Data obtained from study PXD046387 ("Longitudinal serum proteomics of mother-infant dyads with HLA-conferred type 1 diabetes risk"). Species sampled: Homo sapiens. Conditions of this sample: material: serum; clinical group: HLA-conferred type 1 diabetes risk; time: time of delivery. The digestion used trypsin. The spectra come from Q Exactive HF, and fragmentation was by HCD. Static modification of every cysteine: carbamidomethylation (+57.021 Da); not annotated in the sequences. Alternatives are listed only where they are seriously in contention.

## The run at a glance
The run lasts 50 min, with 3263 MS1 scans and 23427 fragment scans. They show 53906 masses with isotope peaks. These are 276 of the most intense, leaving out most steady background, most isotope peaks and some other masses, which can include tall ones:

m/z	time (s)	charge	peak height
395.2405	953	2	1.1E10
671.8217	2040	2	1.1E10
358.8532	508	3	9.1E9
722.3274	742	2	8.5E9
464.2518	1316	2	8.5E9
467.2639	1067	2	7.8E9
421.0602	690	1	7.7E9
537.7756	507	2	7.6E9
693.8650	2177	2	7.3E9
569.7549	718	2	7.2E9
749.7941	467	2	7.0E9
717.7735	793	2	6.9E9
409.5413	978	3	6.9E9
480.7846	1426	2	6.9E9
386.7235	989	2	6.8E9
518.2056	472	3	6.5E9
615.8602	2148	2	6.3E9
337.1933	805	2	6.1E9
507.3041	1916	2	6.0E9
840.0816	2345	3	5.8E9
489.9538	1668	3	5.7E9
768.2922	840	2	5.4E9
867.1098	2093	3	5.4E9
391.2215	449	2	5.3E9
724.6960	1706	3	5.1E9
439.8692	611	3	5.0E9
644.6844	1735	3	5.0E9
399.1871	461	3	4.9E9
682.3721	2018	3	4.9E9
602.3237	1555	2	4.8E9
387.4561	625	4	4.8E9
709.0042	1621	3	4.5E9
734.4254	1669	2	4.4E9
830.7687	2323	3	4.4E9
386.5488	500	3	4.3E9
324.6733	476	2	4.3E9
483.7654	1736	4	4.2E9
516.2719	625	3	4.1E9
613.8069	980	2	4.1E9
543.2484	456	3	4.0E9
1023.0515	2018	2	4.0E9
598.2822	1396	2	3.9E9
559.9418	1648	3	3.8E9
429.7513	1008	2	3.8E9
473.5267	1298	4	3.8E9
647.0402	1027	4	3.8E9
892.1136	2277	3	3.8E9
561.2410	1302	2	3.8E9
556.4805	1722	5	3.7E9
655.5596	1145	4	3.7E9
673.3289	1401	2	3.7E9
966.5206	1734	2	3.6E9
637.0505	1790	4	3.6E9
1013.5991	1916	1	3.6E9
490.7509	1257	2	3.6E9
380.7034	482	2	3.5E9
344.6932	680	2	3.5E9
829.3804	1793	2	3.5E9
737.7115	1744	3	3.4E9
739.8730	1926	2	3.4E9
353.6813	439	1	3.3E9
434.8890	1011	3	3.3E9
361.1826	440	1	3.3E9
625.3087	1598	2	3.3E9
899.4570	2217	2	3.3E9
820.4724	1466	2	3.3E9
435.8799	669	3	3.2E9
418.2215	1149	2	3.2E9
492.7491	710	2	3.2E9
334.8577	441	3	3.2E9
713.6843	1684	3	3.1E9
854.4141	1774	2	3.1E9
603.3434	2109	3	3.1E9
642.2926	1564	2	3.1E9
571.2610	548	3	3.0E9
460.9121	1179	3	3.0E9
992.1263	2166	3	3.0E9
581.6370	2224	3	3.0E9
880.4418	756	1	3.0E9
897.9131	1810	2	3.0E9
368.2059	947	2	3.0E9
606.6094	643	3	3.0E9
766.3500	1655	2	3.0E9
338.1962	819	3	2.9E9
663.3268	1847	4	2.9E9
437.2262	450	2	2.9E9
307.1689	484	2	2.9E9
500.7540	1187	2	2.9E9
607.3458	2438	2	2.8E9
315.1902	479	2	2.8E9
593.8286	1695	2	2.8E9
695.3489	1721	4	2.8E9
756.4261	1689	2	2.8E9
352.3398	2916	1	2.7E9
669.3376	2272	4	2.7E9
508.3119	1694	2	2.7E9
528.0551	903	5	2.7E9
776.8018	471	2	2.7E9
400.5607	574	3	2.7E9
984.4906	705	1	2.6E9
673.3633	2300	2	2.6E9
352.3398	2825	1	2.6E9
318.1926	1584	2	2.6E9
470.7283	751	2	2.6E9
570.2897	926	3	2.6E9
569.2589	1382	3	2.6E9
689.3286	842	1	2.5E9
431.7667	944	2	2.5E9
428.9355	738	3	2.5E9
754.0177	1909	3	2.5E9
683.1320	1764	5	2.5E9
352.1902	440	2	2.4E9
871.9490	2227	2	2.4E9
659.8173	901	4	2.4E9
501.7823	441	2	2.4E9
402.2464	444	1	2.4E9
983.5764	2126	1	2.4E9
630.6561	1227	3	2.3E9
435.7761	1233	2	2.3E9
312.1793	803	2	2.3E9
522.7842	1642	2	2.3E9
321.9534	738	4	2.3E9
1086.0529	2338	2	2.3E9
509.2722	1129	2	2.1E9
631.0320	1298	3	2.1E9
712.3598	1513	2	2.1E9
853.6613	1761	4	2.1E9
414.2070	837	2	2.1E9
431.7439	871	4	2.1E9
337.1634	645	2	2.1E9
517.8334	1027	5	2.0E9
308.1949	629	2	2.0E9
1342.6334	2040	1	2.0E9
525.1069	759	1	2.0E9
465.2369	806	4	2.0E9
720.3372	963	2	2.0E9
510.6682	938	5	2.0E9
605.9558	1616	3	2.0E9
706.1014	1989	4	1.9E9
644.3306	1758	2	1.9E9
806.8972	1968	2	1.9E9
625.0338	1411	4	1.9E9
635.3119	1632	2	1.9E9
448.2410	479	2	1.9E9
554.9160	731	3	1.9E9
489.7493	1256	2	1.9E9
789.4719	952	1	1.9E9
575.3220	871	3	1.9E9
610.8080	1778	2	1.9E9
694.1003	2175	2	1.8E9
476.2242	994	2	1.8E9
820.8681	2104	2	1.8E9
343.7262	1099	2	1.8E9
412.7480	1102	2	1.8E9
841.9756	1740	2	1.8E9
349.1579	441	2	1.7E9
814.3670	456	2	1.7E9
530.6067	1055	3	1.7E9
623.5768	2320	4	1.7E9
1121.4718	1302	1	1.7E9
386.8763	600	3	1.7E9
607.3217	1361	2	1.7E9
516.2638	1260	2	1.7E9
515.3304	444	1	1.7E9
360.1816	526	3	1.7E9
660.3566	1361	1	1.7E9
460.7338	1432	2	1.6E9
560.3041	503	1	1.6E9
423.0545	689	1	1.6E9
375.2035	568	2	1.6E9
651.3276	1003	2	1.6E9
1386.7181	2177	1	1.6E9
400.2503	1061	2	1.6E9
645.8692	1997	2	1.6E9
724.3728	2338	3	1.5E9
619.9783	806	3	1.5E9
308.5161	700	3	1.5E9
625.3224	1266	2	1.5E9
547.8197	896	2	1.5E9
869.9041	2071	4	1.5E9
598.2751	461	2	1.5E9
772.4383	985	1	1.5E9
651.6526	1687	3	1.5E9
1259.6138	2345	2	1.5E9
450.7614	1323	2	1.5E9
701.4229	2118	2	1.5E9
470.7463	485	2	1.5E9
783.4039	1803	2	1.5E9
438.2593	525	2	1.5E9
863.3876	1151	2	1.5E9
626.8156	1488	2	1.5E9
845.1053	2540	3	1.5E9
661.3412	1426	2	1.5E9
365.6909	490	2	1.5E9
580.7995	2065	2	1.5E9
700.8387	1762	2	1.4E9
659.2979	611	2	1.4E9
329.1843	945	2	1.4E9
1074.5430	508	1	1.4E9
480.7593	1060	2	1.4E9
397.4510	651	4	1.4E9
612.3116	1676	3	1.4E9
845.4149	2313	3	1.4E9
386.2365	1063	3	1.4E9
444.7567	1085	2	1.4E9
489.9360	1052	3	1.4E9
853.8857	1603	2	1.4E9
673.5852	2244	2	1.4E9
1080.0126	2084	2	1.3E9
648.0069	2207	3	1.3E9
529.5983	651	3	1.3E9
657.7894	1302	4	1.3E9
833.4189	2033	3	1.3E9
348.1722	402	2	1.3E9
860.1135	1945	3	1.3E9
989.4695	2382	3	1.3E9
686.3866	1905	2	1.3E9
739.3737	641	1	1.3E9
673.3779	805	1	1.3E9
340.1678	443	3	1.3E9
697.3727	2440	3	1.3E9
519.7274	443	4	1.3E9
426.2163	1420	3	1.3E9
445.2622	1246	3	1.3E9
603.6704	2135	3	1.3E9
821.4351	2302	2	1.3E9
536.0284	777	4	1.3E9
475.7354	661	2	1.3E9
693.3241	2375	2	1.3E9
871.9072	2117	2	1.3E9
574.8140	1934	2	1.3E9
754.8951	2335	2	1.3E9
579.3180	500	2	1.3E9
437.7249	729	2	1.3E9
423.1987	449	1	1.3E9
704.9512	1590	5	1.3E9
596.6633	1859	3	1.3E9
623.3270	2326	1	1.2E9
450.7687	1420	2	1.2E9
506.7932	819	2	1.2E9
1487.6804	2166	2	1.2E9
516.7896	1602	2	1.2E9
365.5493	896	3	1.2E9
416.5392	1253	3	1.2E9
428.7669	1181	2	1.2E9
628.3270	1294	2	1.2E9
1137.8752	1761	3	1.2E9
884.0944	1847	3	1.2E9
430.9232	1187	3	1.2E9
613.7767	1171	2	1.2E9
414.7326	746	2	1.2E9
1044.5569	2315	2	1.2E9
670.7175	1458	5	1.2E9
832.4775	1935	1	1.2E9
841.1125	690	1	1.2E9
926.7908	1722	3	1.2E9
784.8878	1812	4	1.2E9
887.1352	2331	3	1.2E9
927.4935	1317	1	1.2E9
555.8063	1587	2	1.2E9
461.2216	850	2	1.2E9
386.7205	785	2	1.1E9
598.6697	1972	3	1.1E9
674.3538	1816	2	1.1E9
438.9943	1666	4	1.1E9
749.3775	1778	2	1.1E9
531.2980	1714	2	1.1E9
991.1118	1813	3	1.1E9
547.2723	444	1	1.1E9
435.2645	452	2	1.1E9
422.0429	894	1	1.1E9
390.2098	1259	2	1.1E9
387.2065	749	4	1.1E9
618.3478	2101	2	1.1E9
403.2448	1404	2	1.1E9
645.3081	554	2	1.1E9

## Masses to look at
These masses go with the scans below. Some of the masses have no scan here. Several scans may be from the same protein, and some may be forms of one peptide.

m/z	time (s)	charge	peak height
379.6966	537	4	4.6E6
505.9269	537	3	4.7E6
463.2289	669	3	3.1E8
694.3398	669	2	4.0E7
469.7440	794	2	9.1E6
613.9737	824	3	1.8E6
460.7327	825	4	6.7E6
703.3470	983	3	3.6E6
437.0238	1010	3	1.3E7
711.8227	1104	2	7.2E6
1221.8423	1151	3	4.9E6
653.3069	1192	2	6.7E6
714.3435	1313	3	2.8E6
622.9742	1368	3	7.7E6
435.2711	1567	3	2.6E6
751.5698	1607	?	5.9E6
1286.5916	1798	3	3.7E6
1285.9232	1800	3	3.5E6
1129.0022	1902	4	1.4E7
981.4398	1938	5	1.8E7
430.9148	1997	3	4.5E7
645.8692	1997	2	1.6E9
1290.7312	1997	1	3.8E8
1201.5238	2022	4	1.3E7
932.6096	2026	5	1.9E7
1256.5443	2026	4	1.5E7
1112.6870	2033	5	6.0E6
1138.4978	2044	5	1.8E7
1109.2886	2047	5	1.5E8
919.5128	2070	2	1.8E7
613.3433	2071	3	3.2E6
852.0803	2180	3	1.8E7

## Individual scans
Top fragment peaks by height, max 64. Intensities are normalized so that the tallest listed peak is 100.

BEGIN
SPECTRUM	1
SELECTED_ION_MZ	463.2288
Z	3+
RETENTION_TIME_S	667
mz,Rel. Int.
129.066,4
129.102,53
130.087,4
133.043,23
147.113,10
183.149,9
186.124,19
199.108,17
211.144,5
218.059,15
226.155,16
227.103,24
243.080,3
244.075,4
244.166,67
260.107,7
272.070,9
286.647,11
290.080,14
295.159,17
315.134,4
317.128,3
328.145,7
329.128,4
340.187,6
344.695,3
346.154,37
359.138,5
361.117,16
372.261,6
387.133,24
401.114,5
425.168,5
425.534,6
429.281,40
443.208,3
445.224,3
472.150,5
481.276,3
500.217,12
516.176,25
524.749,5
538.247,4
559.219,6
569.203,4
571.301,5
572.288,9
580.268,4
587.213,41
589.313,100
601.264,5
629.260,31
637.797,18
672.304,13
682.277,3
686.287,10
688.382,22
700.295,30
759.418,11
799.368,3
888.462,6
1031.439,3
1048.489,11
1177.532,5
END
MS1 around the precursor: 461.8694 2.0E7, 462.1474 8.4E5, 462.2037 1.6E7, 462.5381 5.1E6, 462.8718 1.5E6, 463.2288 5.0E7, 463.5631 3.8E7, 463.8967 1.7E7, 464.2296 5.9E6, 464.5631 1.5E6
First choice: LPECEAVCGKPK (0.99)
Protein: Haptoglobin (HP, P00738) (or a close relative)
Labelled peaks:
- 147.113: y1
- 244.166: y2
- 372.261: y3
- 429.281: y4
- 589.313: y5
- 295.159: y5^2+
- 688.382: y6
- 344.695: y6^2+
- 759.418: y7
- 888.462: y8
- 1048.489: y9
- 524.749: y9^2+
- 1177.532: y10
- 637.797: y11^2+
- 425.534: y11^3+
- 211.144: b2
- 340.187: b3
- 500.217: b4
- 629.260: b5
- 700.295: b6
- 799.368: b7
- 129.102: y1-H2O
- 130.087: y1-NH3
- 226.155: y2-H2O
- 572.288: y5-NH3
- 286.647: y5-NH3^2+
- 580.268: y10-H2O^2+
- 183.149: a2
- 601.264: a5
- 672.304: a6
- 186.124: int GK
- 199.108: int PE-CO
- 218.059: int CG
- 227.103: int PE
- 260.107: int VC
- 272.070: int EC-H2O
- 290.080: int EC
- 317.128: int VCG
- 346.154: int CGK
- 361.117: int CEA
- 387.133: int PEC
- 443.208: int CGKP
- 445.224: int VCGK
- 516.176: int PECE
- 587.213: int PECEA
- 133.043: immonium C(cam)

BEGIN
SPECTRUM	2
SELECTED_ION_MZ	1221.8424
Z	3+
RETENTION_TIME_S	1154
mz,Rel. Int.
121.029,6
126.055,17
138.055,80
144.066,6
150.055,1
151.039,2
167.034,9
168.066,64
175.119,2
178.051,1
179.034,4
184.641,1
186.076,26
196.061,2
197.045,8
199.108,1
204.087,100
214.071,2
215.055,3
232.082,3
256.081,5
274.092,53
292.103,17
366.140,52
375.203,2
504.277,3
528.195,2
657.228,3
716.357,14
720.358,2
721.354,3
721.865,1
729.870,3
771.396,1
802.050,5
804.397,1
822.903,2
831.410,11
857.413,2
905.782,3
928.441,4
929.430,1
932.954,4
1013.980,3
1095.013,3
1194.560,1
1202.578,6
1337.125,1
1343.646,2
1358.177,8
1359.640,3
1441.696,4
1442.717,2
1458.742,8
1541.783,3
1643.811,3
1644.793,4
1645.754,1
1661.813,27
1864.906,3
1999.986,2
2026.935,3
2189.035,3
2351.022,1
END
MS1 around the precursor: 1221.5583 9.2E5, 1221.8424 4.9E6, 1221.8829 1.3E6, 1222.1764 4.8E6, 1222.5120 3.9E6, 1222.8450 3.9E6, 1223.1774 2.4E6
First choice: NLFLNHSENATAK with an N-glycan of composition HexNAc4Hex5NeuAc2 (+2204.772 Da); the site is not settled (0.90)
Protein: Haptoglobin (HP, P00738) (or a close relative)
Labelled peaks:
- 504.277: y5
- 720.358: y7
- 857.413: y8
- 375.203: b3
- 138.055: ox HexNAc fragment
- 144.066: ox HexNAc fragment
- 168.066: ox HexNAc-2H2O
- 186.076: ox HexNAc-H2O
- 204.087: ox HexNAc
- 274.092: ox NeuAc-H2O
- 292.103: ox NeuAc
- 366.140: ox HexHexNAc
- 528.195: ox Hex2HexNAc
- 657.228: ox HexHexNAcNeuAc
- 729.870: Y0^2+
- 831.410: Y1^2+
- 932.954: Y2^2+
- 1013.980: Y3^2+
- 1095.013: Y4^2+
- 1458.742: Y0
- 1661.813: Y1
- 1864.906: Y2
- 2026.935: Y3
- 2189.035: Y4
- 2351.022: Y5

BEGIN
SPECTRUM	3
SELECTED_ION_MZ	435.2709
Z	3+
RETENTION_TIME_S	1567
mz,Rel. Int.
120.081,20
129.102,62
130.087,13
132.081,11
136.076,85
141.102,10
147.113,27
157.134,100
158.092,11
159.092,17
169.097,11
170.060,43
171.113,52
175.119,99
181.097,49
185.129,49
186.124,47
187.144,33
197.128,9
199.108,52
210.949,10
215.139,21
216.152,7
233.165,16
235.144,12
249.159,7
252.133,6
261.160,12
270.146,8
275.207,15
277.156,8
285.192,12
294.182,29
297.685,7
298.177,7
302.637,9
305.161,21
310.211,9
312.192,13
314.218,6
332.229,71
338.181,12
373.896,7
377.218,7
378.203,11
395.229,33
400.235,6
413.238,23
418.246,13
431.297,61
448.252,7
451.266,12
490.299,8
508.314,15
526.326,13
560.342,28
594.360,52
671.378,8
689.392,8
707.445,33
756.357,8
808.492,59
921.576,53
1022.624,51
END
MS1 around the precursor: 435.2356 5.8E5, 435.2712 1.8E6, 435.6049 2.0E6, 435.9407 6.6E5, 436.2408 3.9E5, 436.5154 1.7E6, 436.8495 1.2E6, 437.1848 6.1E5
First choice: IAPTLTLYVGKK (0.99)
Protein: Haptoglobin (HP, P00738) (or a close relative)
Labelled peaks:
- 147.113: y1
- 275.207: y2
- 332.229: y3
- 431.297: y4
- 216.152: y4^2+
- 594.360: y5
- 297.685: y5^2+
- 707.445: y6
- 808.492: y7
- 921.576: y8
- 1022.624: y9
- 560.342: y10^2+
- 373.896: y10^3+
- 185.129: b2
- 129.102: y1-H2O
- 130.087: y1-NH3
- 314.218: y3-H2O
- 157.134: a2
- 141.102: int AP-CO
- 169.097: int AP
- 171.113: int PT-CO
- 181.097: int PT-H2O
- 186.124: int GK
- 187.144: int TL-CO
- 197.128: int TL-H2O
- 199.108: int PT
- 215.139: int TL
- 249.159: int LY-CO
- 252.133: int APT-H2O
- 270.146: int APT
- 277.156: int LY
- 285.192: int VGK
- 294.182: int PTL-H2O
- 312.192: int PTL
- 378.203: int TLY
- 413.238: int PTLT
- 448.252: int YVGK
- 526.326: int PTLTL
- 136.076: immonium Y

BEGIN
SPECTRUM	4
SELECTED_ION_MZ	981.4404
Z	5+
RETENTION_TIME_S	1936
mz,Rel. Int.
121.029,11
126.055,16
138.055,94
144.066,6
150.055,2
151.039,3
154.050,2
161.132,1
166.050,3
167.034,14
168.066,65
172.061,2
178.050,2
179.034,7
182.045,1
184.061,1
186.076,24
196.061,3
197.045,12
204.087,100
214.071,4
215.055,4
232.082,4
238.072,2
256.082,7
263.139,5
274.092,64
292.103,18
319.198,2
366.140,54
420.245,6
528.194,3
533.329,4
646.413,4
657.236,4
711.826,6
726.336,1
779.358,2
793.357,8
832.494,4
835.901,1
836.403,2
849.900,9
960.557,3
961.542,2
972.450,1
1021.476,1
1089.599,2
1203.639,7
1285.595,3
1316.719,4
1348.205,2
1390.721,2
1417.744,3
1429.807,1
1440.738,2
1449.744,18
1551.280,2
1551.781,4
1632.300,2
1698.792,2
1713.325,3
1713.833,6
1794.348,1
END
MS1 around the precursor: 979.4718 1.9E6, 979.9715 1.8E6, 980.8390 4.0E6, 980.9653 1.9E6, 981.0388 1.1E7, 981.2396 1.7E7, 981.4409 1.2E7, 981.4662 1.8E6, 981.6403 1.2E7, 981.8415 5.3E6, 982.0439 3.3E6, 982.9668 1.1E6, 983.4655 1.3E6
First choice: M[+15.9949]VSHHNLTTGATLINEQWLLTTAK carrying about 2206 Da of N-glycan of unsettled composition, taking the precursor as the M+2 isotope peak (0.90)
Protein: Haptoglobin (HP, P00738) (or a close relative)
Labelled peaks:
- 319.198: y3
- 420.245: y4
- 533.329: y5
- 646.413: y6
- 832.494: y7
- 960.557: y8
- 1089.599: y9
- 1203.639: y10
- 1316.719: y11
- 1429.807: y12
- 138.055: ox HexNAc fragment
- 144.066: ox HexNAc fragment
- 168.066: ox HexNAc-2H2O
- 186.076: ox HexNAc-H2O
- 204.087: ox HexNAc
- 274.092: ox NeuAc-H2O
- 292.103: ox NeuAc
- 366.140: ox HexHexNAc
- 528.194: ox Hex2HexNAc
- 657.236: ox HexHexNAcNeuAc
- 1348.205: Y0^2+
- 1449.744: Y1^2+
- 1551.280: Y2^2+
- 1632.300: Y3^2+
- 1713.325: Y4^2+
- 1794.348: Y5^2+
- 1551.781: Y2^2+ isotope
- 1713.833: Y4^2+ isotope

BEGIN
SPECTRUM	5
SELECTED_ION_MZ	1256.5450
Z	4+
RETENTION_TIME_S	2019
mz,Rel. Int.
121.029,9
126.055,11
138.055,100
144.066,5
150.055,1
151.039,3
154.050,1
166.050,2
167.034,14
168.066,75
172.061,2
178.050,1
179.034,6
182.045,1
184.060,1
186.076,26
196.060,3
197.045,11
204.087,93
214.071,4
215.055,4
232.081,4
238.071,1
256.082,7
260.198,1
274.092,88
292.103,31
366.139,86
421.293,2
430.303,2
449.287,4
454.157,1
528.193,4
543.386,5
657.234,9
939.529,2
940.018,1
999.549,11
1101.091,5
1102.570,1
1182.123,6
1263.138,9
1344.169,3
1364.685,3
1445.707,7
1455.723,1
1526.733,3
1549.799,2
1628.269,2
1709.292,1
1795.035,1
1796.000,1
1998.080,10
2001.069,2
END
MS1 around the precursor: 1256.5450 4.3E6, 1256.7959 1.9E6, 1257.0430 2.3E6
First choice: VVLHPN[+3226.1323]YSQVDIGLIK isolated at M+2 (0.90)
Protein: Haptoglobin (HP, P00738)
Labelled peaks:
- 260.198: y2
- 430.303: y4
- 543.386: y5
- 449.287: b4
- 421.293: a4
- 138.055: ox HexNAc fragment
- 144.066: ox HexNAc fragment
- 168.066: ox HexNAc-2H2O
- 186.076: ox HexNAc-H2O
- 204.087: ox HexNAc
- 274.092: ox NeuAc-H2O
- 292.103: ox NeuAc
- 366.139: ox HexHexNAc
- 528.193: ox Hex2HexNAc
- 657.234: ox HexHexNAcNeuAc
- 999.549: Y1^2+
- 1101.091: Y2^2+
- 1182.123: Y3^2+
- 1263.138: Y4^2+
- 1344.169: Y5^2+
- 1795.035: Y0
- 1998.080: Y1

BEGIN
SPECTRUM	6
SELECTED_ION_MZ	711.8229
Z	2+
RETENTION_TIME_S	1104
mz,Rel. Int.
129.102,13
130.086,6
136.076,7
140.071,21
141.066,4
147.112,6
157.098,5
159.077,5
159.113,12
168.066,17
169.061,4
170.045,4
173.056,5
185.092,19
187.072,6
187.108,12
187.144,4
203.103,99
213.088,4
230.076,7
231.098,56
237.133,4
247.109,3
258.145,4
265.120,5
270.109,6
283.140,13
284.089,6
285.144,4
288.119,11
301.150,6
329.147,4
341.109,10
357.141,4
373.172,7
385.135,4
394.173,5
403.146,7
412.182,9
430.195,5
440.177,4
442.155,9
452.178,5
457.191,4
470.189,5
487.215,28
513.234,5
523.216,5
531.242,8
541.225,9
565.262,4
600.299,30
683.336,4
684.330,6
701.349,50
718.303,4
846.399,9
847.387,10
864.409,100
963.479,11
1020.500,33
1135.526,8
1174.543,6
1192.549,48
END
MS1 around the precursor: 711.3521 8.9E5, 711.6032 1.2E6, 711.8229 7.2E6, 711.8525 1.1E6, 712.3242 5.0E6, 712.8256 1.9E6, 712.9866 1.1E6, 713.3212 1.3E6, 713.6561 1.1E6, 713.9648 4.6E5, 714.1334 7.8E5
First choice: TEGDGVYTLNN[-17.0265]EK (0.60) / TEGDGVYTLN[-17.0265]NEK (0.15)
The doubt is over which residue is modified.
Protein: Haptoglobin (HP, P00738), if the peptide is right
Labelled peaks for the first candidate:
- 147.112: y1
- 373.172: y3
- 487.215: y4
- 600.299: y5
- 701.349: y6
- 864.409: y7
- 963.479: y8
- 1020.500: y9
- 1135.526: y10
- 1192.549: y11
- 231.098: b2
- 288.119: b3
- 403.146: b4
- 129.102: y1-H2O
- 130.086: y1-NH3
- 258.145: y2-H2O
- 470.189: y4-NH3
- 683.336: y6-H2O
- 846.399: y7-H2O
- 847.387: y7-NH3
- 1174.543: y11-H2O
- 213.088: b2-H2O
- 270.109: b3-H2O
- 385.135: b4-H2O
- 442.155: b5-H2O
- 541.225: b6-H2O
- 203.103: a2
- 157.098: int GV
- 159.077: int EG-CO
- 169.061: int EG-H2O
- 173.056: int GD
- 187.072: int EG
- 230.076: int GDG
- 247.109: int YT-H2O
- 265.120: int YT
- 329.147: int GDGV
- 341.109: int NN[-17.0265]E
- 136.076: immonium Y

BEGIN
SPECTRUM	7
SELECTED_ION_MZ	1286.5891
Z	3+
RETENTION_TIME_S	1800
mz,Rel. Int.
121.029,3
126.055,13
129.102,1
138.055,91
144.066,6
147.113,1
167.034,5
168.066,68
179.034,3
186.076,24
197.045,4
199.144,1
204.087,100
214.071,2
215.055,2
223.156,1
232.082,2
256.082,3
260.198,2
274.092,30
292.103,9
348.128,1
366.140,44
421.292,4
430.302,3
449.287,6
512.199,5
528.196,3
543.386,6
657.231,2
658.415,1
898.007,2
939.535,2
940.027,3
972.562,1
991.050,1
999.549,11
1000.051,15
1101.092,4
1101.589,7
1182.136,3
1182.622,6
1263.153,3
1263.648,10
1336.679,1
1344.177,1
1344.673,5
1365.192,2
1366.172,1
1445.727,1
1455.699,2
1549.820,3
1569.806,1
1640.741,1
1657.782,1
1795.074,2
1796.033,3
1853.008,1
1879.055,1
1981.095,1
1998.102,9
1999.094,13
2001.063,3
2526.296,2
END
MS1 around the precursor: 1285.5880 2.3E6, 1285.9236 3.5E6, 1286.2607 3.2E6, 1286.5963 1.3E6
First choice: VVLHPNYSQVDIGLIK with an N-glycan of about 2061 Da, composition not settled, taking the precursor as the M+2 isotope peak (0.90)
Protein: Haptoglobin (HP, P00738)
Labelled peaks:
- 147.113: y1
- 260.198: y2
- 430.302: y4
- 543.386: y5
- 658.415: y6
- 199.144: b2
- 449.287: b4
- 129.102: y1-H2O
- 421.292: a4
- 138.055: ox HexNAc fragment
- 144.066: ox HexNAc fragment
- 168.066: ox HexNAc-2H2O
- 186.076: ox HexNAc-H2O
- 204.087: ox HexNAc
- 366.140: ox HexHexNAc
- 512.199: ox HexHexNAcFuc
- 528.196: ox Hex2HexNAc
- 898.007: Y0^2+
- 999.549: Y1^2+
- 1101.092: Y2^2+
- 1263.153: Y4^2+
- 1344.177: Y5^2+
- 1998.102: Y1
- 1000.051: Y1^2+ isotope
- 1101.589: Y2^2+ isotope
- 1263.648: Y4^2+ isotope
- 1999.094: Y1 isotope

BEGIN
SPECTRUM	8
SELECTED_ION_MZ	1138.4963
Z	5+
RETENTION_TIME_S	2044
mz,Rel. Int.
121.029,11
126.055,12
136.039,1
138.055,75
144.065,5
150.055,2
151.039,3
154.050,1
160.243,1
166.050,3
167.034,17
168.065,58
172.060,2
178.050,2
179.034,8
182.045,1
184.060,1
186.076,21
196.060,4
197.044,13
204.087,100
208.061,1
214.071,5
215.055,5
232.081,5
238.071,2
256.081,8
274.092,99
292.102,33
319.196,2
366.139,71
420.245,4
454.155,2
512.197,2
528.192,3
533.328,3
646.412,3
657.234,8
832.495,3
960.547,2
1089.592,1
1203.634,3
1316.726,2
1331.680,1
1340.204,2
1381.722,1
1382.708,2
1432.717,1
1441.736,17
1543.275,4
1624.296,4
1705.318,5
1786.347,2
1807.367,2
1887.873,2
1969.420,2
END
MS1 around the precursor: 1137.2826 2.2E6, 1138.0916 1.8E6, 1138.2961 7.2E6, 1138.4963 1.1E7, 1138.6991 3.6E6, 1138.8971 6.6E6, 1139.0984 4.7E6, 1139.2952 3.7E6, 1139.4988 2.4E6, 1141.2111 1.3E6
First choice: MVSHHN[+3007.0580]LTTGATLINEQWLLTTAK isolated at M+2 (0.90)
Protein: Haptoglobin (HP, P00738) (or a close relative)
Labelled peaks:
- 319.196: y3
- 420.245: y4
- 533.328: y5
- 646.412: y6
- 832.495: y7
- 960.547: y8
- 1089.592: y9
- 1203.634: y10
- 1316.726: y11
- 138.055: ox HexNAc fragment
- 144.065: ox HexNAc fragment
- 168.065: ox HexNAc-2H2O
- 186.076: ox HexNAc-H2O
- 204.087: ox HexNAc
- 274.092: ox NeuAc-H2O
- 292.102: ox NeuAc
- 366.139: ox HexHexNAc
- 512.197: ox HexHexNAcFuc
- 528.192: ox Hex2HexNAc
- 657.234: ox HexHexNAcNeuAc
- 1340.204: Y0^2+
- 1441.736: Y1^2+
- 1543.275: Y2^2+
- 1624.296: Y3^2+
- 1705.318: Y4^2+
- 1786.347: Y5^2+

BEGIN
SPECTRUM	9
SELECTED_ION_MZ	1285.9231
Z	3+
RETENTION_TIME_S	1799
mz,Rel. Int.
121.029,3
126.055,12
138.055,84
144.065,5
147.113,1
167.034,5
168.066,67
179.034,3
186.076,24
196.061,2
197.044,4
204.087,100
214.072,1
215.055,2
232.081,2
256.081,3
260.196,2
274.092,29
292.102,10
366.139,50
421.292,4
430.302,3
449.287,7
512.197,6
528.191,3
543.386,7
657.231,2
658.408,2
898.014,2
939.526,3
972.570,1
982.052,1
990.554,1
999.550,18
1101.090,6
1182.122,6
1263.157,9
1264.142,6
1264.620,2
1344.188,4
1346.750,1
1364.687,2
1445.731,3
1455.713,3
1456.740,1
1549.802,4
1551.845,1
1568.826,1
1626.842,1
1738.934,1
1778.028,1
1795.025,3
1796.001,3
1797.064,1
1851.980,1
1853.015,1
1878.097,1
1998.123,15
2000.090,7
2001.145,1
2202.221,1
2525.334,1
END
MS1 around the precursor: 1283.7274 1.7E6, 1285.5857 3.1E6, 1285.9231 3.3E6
First choice: VVLHPN[+2059.7349]YSQVDIGLIK isolated at M+1 (0.90)
Protein: Haptoglobin (HP, P00738)
Labelled peaks:
- 147.113: y1
- 260.196: y2
- 430.302: y4
- 543.386: y5
- 658.408: y6
- 972.570: y9
- 449.287: b4
- 421.292: a4
- 138.055: ox HexNAc fragment
- 144.065: ox HexNAc fragment
- 168.066: ox HexNAc-2H2O
- 186.076: ox HexNAc-H2O
- 204.087: ox HexNAc
- 274.092: ox NeuAc-H2O
- 292.102: ox NeuAc
- 366.139: ox HexHexNAc
- 512.197: ox HexHexNAcFuc
- 528.191: ox Hex2HexNAc
- 657.231: ox HexHexNAcNeuAc
- 898.014: Y0^2+
- 999.550: Y1^2+
- 1101.090: Y2^2+
- 1182.122: Y3^2+
- 1795.025: Y0

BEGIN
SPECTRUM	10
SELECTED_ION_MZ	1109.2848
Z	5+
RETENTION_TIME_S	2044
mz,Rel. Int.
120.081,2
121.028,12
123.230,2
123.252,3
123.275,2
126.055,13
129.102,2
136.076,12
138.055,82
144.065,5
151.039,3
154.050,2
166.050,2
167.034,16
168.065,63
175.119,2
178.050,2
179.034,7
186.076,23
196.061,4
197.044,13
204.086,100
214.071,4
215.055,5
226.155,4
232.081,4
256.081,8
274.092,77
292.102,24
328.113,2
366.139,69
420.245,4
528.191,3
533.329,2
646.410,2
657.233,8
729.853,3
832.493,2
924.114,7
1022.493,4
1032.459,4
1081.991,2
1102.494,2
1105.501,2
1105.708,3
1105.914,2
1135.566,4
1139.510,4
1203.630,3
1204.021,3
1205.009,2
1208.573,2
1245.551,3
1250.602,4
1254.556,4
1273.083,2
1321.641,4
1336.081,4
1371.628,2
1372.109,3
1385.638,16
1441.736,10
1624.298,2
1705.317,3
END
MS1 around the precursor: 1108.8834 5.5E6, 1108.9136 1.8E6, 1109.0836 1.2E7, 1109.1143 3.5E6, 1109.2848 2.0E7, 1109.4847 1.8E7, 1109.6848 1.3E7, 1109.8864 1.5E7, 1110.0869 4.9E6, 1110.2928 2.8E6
First choice: MVSHHN[+2861.0001]LTTGATLINEQWLLTTAK isolated at M+2 (0.90)
Protein: Haptoglobin (HP, P00738) (or a close relative)
Labelled peaks:
- 420.245: y4
- 533.329: y5
- 646.410: y6
- 832.493: y7
- 1203.630: y10
- 1250.602: b12
- 129.102: y1-H2O
- 138.055: ox HexNAc fragment
- 144.065: ox HexNAc fragment
- 168.065: ox HexNAc-2H2O
- 186.076: ox HexNAc-H2O
- 204.086: ox HexNAc
- 274.092: ox NeuAc-H2O
- 292.102: ox NeuAc
- 366.139: ox HexHexNAc
- 528.191: ox Hex2HexNAc
- 657.233: ox HexHexNAcNeuAc
- 1441.736: Y1^2+
- 1624.298: Y3^2+
- 1705.317: Y4^2+

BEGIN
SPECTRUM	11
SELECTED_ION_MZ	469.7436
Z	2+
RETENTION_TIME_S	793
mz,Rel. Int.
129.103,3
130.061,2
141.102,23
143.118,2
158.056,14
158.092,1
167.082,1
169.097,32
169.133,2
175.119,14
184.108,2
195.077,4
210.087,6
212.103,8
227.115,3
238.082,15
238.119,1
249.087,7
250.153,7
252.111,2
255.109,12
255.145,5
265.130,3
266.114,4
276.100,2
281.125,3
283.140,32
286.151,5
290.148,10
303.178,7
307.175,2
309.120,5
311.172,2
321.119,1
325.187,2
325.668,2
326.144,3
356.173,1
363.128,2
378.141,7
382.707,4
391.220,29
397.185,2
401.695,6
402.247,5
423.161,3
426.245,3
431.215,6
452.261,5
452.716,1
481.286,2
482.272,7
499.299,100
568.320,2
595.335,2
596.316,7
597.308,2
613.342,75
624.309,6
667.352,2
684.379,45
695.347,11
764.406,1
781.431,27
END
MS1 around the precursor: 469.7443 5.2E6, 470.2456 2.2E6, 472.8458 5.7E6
First choice: [+43.0058]-NPANPVQR (0.80)
Protein: Haptoglobin (HP, P00738) (or a close relative), if the peptide is right
Labelled peaks:
- 175.119: y1
- 303.178: y2
- 402.247: y3
- 499.299: y4
- 250.153: y4^2+
- 613.342: y5
- 307.175: y5^2+
- 684.379: y6
- 781.431: y7
- 391.220: y7^2+
- 158.056: b1
- 255.109: b2
- 326.144: b3
- 158.092: y1-NH3
- 286.151: y2-NH3
- 481.286: y4-H2O
- 482.272: y4-NH3
- 596.316: y5-NH3
- 667.352: y6-NH3
- 764.406: y7-NH3
- 382.707: y7-NH3^2+
- 238.082: b2-NH3
- 309.120: b3-NH3
- 423.161: b4-NH3
- 130.061: a1
- 227.115: a2
- 141.102: int PA-CO
- 169.097: int PA
- 184.108: int NP-CO
- 212.103: int NP
- 283.140: int PAN
- 311.172: int NPV
- 325.187: int PVQ

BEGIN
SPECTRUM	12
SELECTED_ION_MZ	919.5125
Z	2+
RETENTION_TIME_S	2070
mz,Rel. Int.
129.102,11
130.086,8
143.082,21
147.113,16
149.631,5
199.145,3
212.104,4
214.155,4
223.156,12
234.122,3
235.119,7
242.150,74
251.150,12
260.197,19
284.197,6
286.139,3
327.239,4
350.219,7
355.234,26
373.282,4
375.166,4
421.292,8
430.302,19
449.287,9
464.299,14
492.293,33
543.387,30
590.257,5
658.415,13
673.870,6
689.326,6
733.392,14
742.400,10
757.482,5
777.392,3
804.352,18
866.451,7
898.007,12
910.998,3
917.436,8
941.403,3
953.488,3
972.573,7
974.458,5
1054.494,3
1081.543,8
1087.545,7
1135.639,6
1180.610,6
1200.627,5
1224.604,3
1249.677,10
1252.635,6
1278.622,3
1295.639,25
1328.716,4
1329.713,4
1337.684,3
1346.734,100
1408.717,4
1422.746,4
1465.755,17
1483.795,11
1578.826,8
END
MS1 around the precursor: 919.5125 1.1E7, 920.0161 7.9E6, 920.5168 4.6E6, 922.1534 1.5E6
First choice: [+43.0058]-VVLHPNYSQVDIGLIK (0.85)
Protein: Haptoglobin (HP, P00738)
Labelled peaks:
- 147.113: y1
- 260.197: y2
- 373.282: y3
- 430.302: y4
- 543.387: y5
- 658.415: y6
- 757.482: y7
- 972.573: y9
- 1135.639: y10
- 1249.677: y11
- 1346.734: y12
- 673.870: y12^2+
- 1483.795: y13
- 742.400: y13^2+
- 143.082: b1
- 242.150: b2
- 355.234: b3
- 492.293: b4
- 866.451: b7
- 953.488: b8
- 1081.543: b9
- 1180.610: b10
- 1295.639: b11
- 1408.717: b12
- 1465.755: b13
- 1578.826: b14
- 129.102: y1-H2O
- 130.086: y1-NH3
- 1328.716: y12-H2O
- 1329.713: y12-NH3
- 733.392: y13-H2O^2+
- 1278.622: b11-NH3
- 214.155: a2
- 327.239: a3
- 464.299: a4
- 910.998: precursor-NH3^2+
- 212.104: int PN
- 223.156: int LH-CO
- 235.119: int HP
- 251.150: int LH
- 284.197: int IGL
- 286.139: int DIG
- 350.219: int VLH
- 375.166: int PNY
- 590.257: int PNYSQ
- 689.326: int PNYSQV

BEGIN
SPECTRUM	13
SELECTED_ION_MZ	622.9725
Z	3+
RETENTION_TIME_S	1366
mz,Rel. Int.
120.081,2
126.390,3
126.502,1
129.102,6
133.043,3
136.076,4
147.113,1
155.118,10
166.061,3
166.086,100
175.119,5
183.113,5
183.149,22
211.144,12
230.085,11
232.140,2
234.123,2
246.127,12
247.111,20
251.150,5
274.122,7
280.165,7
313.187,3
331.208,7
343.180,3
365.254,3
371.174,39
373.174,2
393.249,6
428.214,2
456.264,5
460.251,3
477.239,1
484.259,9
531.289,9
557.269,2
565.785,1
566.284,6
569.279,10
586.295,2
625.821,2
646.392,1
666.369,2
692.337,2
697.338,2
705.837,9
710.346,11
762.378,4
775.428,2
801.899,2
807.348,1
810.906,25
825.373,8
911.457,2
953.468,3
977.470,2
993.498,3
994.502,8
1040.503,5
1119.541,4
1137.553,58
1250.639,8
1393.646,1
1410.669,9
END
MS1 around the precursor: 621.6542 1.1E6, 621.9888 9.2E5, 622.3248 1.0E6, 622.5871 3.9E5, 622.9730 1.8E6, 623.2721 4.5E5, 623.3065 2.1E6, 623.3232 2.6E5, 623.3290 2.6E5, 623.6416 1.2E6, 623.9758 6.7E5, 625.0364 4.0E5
First choice: no confident match

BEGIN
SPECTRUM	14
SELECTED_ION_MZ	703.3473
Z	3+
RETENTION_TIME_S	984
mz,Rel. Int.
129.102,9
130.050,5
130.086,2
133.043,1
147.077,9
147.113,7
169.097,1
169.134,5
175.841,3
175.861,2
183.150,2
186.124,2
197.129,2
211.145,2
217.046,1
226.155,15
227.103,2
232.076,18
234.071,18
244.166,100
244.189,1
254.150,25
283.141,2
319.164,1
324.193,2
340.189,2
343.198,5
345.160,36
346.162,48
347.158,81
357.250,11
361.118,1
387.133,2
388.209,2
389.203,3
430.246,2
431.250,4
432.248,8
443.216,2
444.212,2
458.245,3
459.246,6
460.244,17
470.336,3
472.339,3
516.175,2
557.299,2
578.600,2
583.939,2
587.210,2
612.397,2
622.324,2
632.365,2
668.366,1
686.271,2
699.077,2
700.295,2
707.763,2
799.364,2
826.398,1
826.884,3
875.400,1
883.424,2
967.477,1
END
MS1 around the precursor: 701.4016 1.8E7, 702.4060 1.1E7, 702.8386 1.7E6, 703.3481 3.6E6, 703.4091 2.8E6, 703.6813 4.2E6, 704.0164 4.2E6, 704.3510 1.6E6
Against scan 1, the neutral mass is about 720.36 Da heavier. The peaks in common include scan 1's b2, b3, b6 and b7.
First choice: LPECEAVCGKPKNPANPVQ (0.75)
Protein: Haptoglobin (HP, P00738) (or a close relative), if the peptide is right
Labelled peaks:
- 147.077: y1
- 343.198: y3
- 211.145: b2
- 340.189: b3
- 700.295: b6
- 799.364: b7
- 826.398: b15^2+
- 883.424: b16^2+
- 130.050: y1-NH3
- 183.150: a2
- 133.043: immonium C(cam)

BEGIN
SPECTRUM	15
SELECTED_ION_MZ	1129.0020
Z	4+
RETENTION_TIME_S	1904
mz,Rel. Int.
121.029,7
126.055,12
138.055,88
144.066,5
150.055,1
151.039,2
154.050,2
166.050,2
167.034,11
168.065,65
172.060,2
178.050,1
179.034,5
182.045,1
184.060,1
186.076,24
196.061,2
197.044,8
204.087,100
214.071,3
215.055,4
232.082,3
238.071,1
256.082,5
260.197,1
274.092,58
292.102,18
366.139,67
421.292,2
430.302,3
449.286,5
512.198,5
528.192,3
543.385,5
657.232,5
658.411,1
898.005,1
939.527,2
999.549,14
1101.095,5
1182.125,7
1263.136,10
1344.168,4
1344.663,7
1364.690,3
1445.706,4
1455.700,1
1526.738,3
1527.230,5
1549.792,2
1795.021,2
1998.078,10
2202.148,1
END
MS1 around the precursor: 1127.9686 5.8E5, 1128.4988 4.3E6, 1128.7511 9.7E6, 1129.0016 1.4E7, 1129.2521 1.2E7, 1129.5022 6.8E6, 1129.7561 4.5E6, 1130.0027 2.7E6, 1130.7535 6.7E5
First choice: VVLHPN[+2715.9626]YSQVDIGLIK isolated at M+2 (0.90)
Protein: Haptoglobin (HP, P00738)
Labelled peaks:
- 260.197: y2
- 430.302: y4
- 543.385: y5
- 658.411: y6
- 449.286: b4
- 421.292: a4
- 138.055: ox HexNAc fragment
- 144.066: ox HexNAc fragment
- 168.065: ox HexNAc-2H2O
- 186.076: ox HexNAc-H2O
- 204.087: ox HexNAc
- 274.092: ox NeuAc-H2O
- 292.102: ox NeuAc
- 366.139: ox HexHexNAc
- 512.198: ox HexHexNAcFuc
- 528.192: ox Hex2HexNAc
- 657.232: ox HexHexNAcNeuAc
- 898.005: Y0^2+
- 999.549: Y1^2+
- 1101.095: Y2^2+
- 1263.136: Y4^2+
- 1344.168: Y5^2+
- 1795.021: Y0
- 1998.078: Y1
- 1344.663: Y5^2+ isotope

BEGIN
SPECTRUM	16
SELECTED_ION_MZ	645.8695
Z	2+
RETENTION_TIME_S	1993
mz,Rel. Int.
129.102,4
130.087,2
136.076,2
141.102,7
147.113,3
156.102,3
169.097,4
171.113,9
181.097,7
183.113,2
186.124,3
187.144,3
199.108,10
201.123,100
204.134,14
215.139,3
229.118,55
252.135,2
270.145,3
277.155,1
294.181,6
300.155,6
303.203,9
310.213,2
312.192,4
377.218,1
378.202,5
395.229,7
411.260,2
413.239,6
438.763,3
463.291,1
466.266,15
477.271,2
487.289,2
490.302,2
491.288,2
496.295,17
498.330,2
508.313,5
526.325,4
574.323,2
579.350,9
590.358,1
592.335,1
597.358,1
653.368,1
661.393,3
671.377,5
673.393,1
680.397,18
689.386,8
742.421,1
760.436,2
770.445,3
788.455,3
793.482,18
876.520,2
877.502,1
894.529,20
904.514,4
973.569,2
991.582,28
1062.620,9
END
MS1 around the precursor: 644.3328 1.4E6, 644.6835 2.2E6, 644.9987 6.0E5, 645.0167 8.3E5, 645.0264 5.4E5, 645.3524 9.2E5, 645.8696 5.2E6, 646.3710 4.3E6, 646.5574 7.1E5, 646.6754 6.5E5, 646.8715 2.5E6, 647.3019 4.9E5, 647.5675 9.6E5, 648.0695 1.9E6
First choice: DIAPTLTLYVGK (0.99)
Protein: Haptoglobin (HP, P00738) (or a close relative)
Labelled peaks:
- 147.113: y1
- 204.134: y2
- 303.203: y3
- 466.266: y4
- 579.350: y5
- 680.397: y6
- 793.482: y7
- 894.529: y8
- 991.582: y9
- 496.295: y9^2+
- 1062.620: y10
- 229.118: b2
- 300.155: b3
- 129.102: y1-H2O
- 130.087: y1-NH3
- 186.124: y2-H2O
- 876.520: y8-H2O
- 877.502: y8-NH3
- 438.763: y8-H2O^2+
- 973.569: y9-H2O
- 487.289: y9-H2O^2+
- 201.123: a2
- 141.102: int AP-CO
- 169.097: int AP
- 171.113: int PT-CO
- 181.097: int PT-H2O
- 187.144: int TL-CO
- 199.108: int PT
- 215.139: int TL
- 252.135: int APT-H2O
- 270.145: int APT
- 277.155: int LY
- 294.181: int PTL-H2O
- 312.192: int PTL
- 378.202: int TLY
- 413.239: int PTLT
- 477.271: int TLYV
- 491.288: int LTLY
- 526.325: int PTLTL
- 689.386: int PTLTLY
- 136.076: immonium Y

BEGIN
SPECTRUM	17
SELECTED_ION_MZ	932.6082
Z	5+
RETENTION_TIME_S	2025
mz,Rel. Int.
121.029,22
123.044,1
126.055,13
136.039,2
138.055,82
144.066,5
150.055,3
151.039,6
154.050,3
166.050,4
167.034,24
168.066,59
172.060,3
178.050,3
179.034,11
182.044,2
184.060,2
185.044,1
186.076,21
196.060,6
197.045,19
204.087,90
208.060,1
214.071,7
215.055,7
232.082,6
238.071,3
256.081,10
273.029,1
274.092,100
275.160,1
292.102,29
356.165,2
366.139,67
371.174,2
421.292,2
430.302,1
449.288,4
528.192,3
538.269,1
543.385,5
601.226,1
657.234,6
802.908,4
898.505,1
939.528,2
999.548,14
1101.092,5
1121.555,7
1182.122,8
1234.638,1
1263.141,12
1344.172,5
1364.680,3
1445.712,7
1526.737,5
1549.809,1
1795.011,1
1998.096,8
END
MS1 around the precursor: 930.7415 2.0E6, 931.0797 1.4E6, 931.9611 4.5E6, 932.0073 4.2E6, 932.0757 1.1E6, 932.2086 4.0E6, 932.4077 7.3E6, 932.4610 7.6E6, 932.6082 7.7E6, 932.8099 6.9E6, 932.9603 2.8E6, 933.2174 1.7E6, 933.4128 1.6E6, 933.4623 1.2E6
First choice: VVLHPNYSQVDIGLIK carrying about 2864 Da of N-glycan of unsettled composition (0.90)
Protein: Haptoglobin (HP, P00738)
Labelled peaks:
- 430.302: y4
- 543.385: y5
- 449.288: b4
- 1234.638: b11-H2O
- 421.292: a4
- 138.055: ox HexNAc fragment
- 144.066: ox HexNAc fragment
- 168.066: ox HexNAc-2H2O
- 186.076: ox HexNAc-H2O
- 204.087: ox HexNAc
- 366.139: ox HexHexNAc
- 528.192: ox Hex2HexNAc
- 538.269: Y5^5+
- 999.548: Y1^2+
- 1101.092: Y2^2+
- 1182.122: Y3^2+
- 1263.141: Y4^2+
- 1344.172: Y5^2+
- 1795.011: Y0
- 1998.096: Y1

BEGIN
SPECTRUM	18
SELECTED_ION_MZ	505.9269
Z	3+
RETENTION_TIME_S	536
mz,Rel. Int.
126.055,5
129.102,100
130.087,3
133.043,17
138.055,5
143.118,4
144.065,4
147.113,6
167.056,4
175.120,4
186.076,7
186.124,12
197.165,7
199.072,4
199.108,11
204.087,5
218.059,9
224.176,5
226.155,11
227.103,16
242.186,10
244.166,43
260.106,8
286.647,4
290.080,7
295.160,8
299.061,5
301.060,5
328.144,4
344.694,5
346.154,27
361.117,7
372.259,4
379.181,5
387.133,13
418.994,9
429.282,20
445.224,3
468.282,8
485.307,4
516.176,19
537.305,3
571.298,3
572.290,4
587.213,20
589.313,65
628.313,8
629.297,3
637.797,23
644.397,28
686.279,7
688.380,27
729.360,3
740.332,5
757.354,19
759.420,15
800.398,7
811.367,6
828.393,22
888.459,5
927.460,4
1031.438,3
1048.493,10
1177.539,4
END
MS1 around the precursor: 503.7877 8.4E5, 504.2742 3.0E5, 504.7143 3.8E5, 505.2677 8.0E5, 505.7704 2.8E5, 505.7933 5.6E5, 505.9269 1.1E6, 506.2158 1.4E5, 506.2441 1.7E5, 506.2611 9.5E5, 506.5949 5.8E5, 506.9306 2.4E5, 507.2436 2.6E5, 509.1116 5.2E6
Relative to scan 1, this peptide measures about 128.09 Da heavier. The peaks in common include that scan's y5^2+, y6, y6^2+, y7, y8, y9, y10 and y11^2+. Shifted by that mass: that scan's b3 to 468.282 (b4 here), b4 to 628.313 (b5 here), b5 to 757.354 (b6 here), b6 to 828.393 (b7 here), b7 to 927.460 (b8 here).
First choice: KLPECEAVCGKPK (0.99)
Protein: Haptoglobin (HP, P00738) (or a close relative)
Labelled peaks:
- 147.113: y1
- 244.166: y2
- 372.259: y3
- 429.282: y4
- 589.313: y5
- 295.160: y5^2+
- 688.380: y6
- 344.694: y6^2+
- 759.420: y7
- 888.459: y8
- 1048.493: y9
- 1177.539: y10
- 637.797: y11^2+
- 242.186: b2
- 468.282: b4
- 628.313: b5
- 757.354: b6
- 379.181: b6^2+
- 828.393: b7
- 927.460: b8
- 129.102: y1-H2O
- 130.087: y1-NH3
- 226.155: y2-H2O
- 572.290: y5-NH3
- 286.647: y5-NH3^2+
- 224.176: b2-H2O
- 740.332: b6-NH3
- 811.367: b7-NH3
- 729.360: a6
- 800.398: a7
- 186.124: int GK
- 199.108: int PE-CO
- 218.059: int CG
- 227.103: int PE
- 260.106: int VC
- 290.080: int EC
- 346.154: int CGK
- 361.117: int CEA
- 387.133: int PEC
- 445.224: int VCGK
- 516.176: int PECE
- 587.213: int PECEA
- 686.279: int PECEAV
- 133.043: immonium C(cam)

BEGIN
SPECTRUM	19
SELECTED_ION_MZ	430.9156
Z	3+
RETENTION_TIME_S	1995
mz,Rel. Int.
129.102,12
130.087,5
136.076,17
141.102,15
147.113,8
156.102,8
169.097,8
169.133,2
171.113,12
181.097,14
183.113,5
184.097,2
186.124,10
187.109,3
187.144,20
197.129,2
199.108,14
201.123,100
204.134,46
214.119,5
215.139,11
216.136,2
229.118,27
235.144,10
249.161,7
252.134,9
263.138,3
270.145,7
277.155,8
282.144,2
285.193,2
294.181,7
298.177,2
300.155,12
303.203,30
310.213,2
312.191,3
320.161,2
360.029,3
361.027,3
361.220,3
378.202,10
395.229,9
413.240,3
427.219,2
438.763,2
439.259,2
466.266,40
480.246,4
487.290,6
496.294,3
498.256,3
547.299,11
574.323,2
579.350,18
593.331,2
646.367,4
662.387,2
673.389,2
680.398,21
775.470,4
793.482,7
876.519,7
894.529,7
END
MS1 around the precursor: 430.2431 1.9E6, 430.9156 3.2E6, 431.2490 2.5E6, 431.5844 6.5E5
The same neutral mass as scan 16, in a different charge state and at about the same time. The peaks in common include that scan's y2, y3, y4, y5, y6, y7, y8 and y9^2+.
First choice: DIAPTLTLYVGK (0.99)
Protein: Haptoglobin (HP, P00738) (or a close relative)
Labelled peaks:
- 147.113: y1
- 204.134: y2
- 303.203: y3
- 466.266: y4
- 579.350: y5
- 680.398: y6
- 793.482: y7
- 894.529: y8
- 496.294: y9^2+
- 229.118: b2
- 300.155: b3
- 498.256: b5
- 129.102: y1-H2O
- 130.087: y1-NH3
- 186.124: y2-H2O
- 187.109: y2-NH3
- 285.193: y3-H2O
- 662.387: y6-H2O
- 775.470: y7-H2O
- 876.519: y8-H2O
- 438.763: y8-H2O^2+
- 439.259: y8-NH3^2+
- 487.290: y9-H2O^2+
- 282.144: b3-H2O
- 480.246: b5-H2O
- 593.331: b6-H2O
- 201.123: a2
- 141.102: int AP-CO
- 169.097: int AP
- 171.113: int PT-CO
- 181.097: int PT-H2O
- 187.144: int TL-CO
- 197.129: int TL-H2O
- 199.108: int PT
- 215.139: int TL
- 235.144: int YV-CO
- 249.161: int LY-CO
- 252.134: int APT-H2O
- 263.138: int YV
- 270.145: int APT
- 277.155: int LY
- 294.181: int PTL-H2O
- 312.191: int PTL
- 320.161: int YVG
- 378.202: int TLY
- 413.240: int PTLT
- 136.076: immonium Y

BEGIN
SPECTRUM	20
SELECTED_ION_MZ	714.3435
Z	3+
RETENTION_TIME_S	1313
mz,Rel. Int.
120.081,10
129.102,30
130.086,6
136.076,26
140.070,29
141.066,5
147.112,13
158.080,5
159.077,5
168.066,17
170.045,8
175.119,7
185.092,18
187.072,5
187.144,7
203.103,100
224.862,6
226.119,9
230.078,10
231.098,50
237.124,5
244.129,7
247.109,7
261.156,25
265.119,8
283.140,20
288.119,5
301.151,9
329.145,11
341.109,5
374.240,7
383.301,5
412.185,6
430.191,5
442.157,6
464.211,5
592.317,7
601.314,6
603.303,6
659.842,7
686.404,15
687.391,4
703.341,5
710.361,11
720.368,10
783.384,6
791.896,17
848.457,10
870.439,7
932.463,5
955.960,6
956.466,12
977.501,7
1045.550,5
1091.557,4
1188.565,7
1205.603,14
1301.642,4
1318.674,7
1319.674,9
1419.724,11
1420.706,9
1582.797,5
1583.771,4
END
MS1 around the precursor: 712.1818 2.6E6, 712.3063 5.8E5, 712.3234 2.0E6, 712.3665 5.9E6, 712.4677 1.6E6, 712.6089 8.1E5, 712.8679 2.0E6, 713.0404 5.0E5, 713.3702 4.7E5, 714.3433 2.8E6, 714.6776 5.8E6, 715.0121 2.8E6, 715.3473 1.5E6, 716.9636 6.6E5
First choice: TEGDGVYTLNNEKQW[+31.9898]INK (0.90)
Protein: Haptoglobin (HP, P00738)
Labelled peaks:
- 147.112: y1
- 261.156: y2
- 374.240: y3
- 592.317: y4
- 720.368: y5
- 848.457: y6
- 977.501: y7
- 1091.557: y8
- 1205.603: y9
- 603.303: y9^2+
- 1318.674: y10
- 659.842: y10^2+
- 1419.724: y11
- 710.361: y11^2+
- 1582.797: y12
- 791.896: y12^2+
- 955.960: y16^2+
- 231.098: b2
- 288.119: b3
- 129.102: y1-H2O
- 130.086: y1-NH3
- 244.129: y2-NH3
- 703.341: y5-NH3
- 1188.565: y9-NH3
- 1301.642: y10-NH3
- 783.384: y12-NH3^2+
- 442.157: b5-H2O
- 203.103: a2
- 159.077: int EG-CO
- 187.072: int EG
- 230.078: int GDG
- 237.124: int YT-CO
- 247.109: int YT-H2O
- 265.119: int YT
- 329.145: int GDGV
- 136.076: immonium Y
- 956.466: y16^2+ isotope
- 1319.674: y10 isotope

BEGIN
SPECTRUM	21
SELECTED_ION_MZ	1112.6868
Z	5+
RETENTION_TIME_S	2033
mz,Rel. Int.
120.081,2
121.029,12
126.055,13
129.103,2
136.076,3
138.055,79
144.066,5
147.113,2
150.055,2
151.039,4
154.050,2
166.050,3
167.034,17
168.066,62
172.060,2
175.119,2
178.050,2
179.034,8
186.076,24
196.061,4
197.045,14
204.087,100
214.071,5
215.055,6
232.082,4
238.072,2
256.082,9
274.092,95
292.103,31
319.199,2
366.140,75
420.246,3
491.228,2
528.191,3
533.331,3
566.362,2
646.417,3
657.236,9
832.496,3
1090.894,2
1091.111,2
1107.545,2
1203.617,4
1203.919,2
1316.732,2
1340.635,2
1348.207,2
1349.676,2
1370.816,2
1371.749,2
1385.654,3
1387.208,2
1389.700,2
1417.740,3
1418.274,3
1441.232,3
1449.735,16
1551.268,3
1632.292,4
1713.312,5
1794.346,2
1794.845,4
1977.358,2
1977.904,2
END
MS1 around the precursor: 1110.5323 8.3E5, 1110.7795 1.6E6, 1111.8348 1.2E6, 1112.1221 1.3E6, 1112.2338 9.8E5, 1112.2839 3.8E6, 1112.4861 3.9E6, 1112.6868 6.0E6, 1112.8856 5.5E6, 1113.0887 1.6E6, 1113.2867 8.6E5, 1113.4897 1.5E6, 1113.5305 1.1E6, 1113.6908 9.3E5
First choice: M[+15.9949]VSHHNLTTGATLINEQWLLTTAK carrying about 2864 Da of N-glycan of unsettled composition (0.90)
Protein: Haptoglobin (HP, P00738) (or a close relative)
Labelled peaks:
- 147.113: y1
- 319.199: y3
- 420.246: y4
- 533.331: y5
- 646.417: y6
- 832.496: y7
- 1316.732: y11
- 129.103: y1-H2O
- 138.055: ox HexNAc fragment
- 144.066: ox HexNAc fragment
- 168.066: ox HexNAc-2H2O
- 186.076: ox HexNAc-H2O
- 204.087: ox HexNAc
- 366.140: ox HexHexNAc
- 528.191: ox Hex2HexNAc
- 1348.207: Y0^2+
- 1449.735: Y1^2+
- 1551.268: Y2^2+
- 1632.292: Y3^2+
- 1794.346: Y5^2+
- 1794.845: Y5^2+ isotope

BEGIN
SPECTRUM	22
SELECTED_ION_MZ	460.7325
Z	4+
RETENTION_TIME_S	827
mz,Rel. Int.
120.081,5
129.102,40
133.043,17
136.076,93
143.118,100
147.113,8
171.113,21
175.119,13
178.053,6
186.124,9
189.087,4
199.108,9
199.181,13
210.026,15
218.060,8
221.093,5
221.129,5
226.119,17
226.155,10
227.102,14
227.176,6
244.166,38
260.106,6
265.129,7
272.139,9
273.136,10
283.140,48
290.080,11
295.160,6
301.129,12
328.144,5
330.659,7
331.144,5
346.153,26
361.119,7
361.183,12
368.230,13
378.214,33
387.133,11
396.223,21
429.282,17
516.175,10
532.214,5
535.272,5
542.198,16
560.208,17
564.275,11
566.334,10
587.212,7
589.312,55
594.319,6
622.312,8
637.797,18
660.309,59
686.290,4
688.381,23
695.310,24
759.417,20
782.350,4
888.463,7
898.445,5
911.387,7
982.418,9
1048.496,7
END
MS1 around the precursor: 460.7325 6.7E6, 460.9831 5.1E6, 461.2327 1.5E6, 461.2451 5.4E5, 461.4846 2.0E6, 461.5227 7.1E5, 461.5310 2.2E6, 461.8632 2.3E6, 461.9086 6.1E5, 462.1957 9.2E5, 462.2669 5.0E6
Against scan 18, this peptide measures about 324.14 Da heavier. The peaks in common include that scan's y4, y5, y5^2+, y6, y7, y8, y9 and y11^2+. Shifted by that mass: scan 18's b2 to 566.334 (b6 here).
First choice: AVGD[-18.0106]KLPECEAVCGKPK (0.85)
Protein: Haptoglobin (HP, P00738) (or a close relative)
Labelled peaks:
- 147.113: y1
- 244.166: y2
- 429.282: y4
- 589.312: y5
- 295.160: y5^2+
- 688.381: y6
- 759.417: y7
- 888.463: y8
- 1048.496: y9
- 637.797: y11^2+
- 171.113: b2
- 566.334: b6
- 129.102: y1-H2O
- 226.155: y2-H2O
- 143.118: a2
- 283.140: int GD[-18.0106]K
- 331.144: int AVC
- 346.153: int CGK
- 361.119: int CEA
- 387.133: int PEC
- 396.223: int GD[-18.0106]KL
- 516.175: int PECE
- 587.212: int PECEA
- 133.043: immonium C(cam)

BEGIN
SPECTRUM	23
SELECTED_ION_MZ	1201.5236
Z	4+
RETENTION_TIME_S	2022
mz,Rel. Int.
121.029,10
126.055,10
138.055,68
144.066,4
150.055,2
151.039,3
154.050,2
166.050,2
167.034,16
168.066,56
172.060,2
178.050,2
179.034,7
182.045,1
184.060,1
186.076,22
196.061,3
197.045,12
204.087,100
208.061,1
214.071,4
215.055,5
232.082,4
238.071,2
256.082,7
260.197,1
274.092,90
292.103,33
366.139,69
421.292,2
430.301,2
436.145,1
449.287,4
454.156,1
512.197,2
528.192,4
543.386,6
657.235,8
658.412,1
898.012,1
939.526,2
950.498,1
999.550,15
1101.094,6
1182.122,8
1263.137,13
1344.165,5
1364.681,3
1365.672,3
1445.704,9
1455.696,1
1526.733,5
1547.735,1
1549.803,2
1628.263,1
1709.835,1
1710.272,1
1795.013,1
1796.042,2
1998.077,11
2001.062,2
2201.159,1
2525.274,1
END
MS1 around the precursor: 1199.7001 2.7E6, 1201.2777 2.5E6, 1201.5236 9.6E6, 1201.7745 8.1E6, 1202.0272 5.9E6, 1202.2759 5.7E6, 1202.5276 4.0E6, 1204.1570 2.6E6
First choice: VVLHPN[+3007.0580]YSQVDIGLIK isolated at M+1 (0.90)
Protein: Haptoglobin (HP, P00738)
Labelled peaks:
- 260.197: y2
- 430.301: y4
- 543.386: y5
- 658.412: y6
- 449.287: b4
- 421.292: a4
- 138.055: ox HexNAc fragment
- 144.066: ox HexNAc fragment
- 168.066: ox HexNAc-2H2O
- 186.076: ox HexNAc-H2O
- 204.087: ox HexNAc
- 274.092: ox NeuAc-H2O
- 292.103: ox NeuAc
- 366.139: ox HexHexNAc
- 512.197: ox HexHexNAcFuc
- 528.192: ox Hex2HexNAc
- 657.235: ox HexHexNAcNeuAc
- 898.012: Y0^2+
- 999.550: Y1^2+
- 1101.094: Y2^2+
- 1182.122: Y3^2+
- 1263.137: Y4^2+
- 1344.165: Y5^2+
- 1795.013: Y0
- 1998.077: Y1
- 2201.159: Y2
- 2525.274: Y4

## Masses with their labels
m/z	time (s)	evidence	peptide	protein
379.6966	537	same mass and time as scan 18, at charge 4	KLPECEAVCGKPK	HP (or a close relative)
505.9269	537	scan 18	KLPECEAVCGKPK	HP (or a close relative)
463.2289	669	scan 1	LPECEAVCGKPK	HP (or a close relative)
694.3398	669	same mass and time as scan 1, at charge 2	LPECEAVCGKPK	HP (or a close relative)
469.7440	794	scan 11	[+43.0058]-NPANPVQR (uncertain)	HP (or a close relative), if the peptide is right
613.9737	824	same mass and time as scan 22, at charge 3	AVGD[-18.0106]KLPECEAVCGKPK	HP (or a close relative)
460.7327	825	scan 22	AVGD[-18.0106]KLPECEAVCGKPK	HP (or a close relative)
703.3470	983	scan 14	LPECEAVCGKPKNPANPVQ (uncertain)	HP (or a close relative), if the peptide is right
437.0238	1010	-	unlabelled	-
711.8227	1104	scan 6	TEGDGVYTLNN[-17.0265]EK (uncertain)	HP, if the peptide is right
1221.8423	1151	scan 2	NLFLNHSENATAK, carrying an N-glycan of composition HexNAc4Hex5NeuAc2 (+2204.772 Da) at an undetermined site	HP (or a close relative)
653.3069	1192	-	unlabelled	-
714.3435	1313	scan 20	TEGDGVYTLNNEKQW[+31.9898]INK	HP
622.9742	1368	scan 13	unlabelled	-
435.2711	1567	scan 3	IAPTLTLYVGKK	HP (or a close relative)
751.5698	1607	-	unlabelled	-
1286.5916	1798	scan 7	VVLHPNYSQVDIGLIK carrying about 2061 Da of N-glycan of unsettled composition, taking the precursor as the M+2 isotope peak	HP
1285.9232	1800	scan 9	VVLHPN[+2059.7349]YSQVDIGLIK isolated at M+1	HP
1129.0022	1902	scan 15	VVLHPN[+2715.9626]YSQVDIGLIK isolated at M+2	HP
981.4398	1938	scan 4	M[+15.9949]VSHHNLTTGATLINEQWLLTTAK carrying about 2206 Da of N-glycan of unsettled composition, taking the precursor as the M+2 isotope peak	HP (or a close relative)
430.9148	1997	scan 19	DIAPTLTLYVGK	HP (or a close relative)
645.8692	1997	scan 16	DIAPTLTLYVGK	HP (or a close relative)
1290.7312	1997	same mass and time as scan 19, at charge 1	DIAPTLTLYVGK	HP (or a close relative)
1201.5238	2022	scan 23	VVLHPN[+3007.0580]YSQVDIGLIK isolated at M+1	HP
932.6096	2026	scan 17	VVLHPNYSQVDIGLIK plus an N-glycan near 2864 Da; its composition is open	HP
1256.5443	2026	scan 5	VVLHPN[+3226.1323]YSQVDIGLIK isolated at M+2	HP
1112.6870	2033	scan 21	M[+15.9949]VSHHNLTTGATLINEQWLLTTAK, glycosylated (about 2864 Da of glycan, composition uncertain)	HP (or a close relative)
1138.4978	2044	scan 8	MVSHHN[+3007.0580]LTTGATLINEQWLLTTAK isolated at M+2	HP (or a close relative)
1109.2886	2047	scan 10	MVSHHN[+2861.0001]LTTGATLINEQWLLTTAK isolated at M+2	HP (or a close relative)
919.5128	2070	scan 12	[+43.0058]-VVLHPNYSQVDIGLIK	HP
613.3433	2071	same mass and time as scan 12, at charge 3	[+43.0058]-VVLHPNYSQVDIGLIK	HP
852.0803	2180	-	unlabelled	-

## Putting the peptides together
- Scans 1, 2, 3, 4, 5, 7, 8, 9, 10, 12, 15, 16, 17, 18, 19, 20, 21, 22 and 23: 9 peptides of Haptoglobin (HP, P00738). These scans cover residues 119-153, 179-228 and 236-251 of its 406 residues. 7 of the peptides could also come from a close relative. Scans 6, 11 and 14 may belong here too.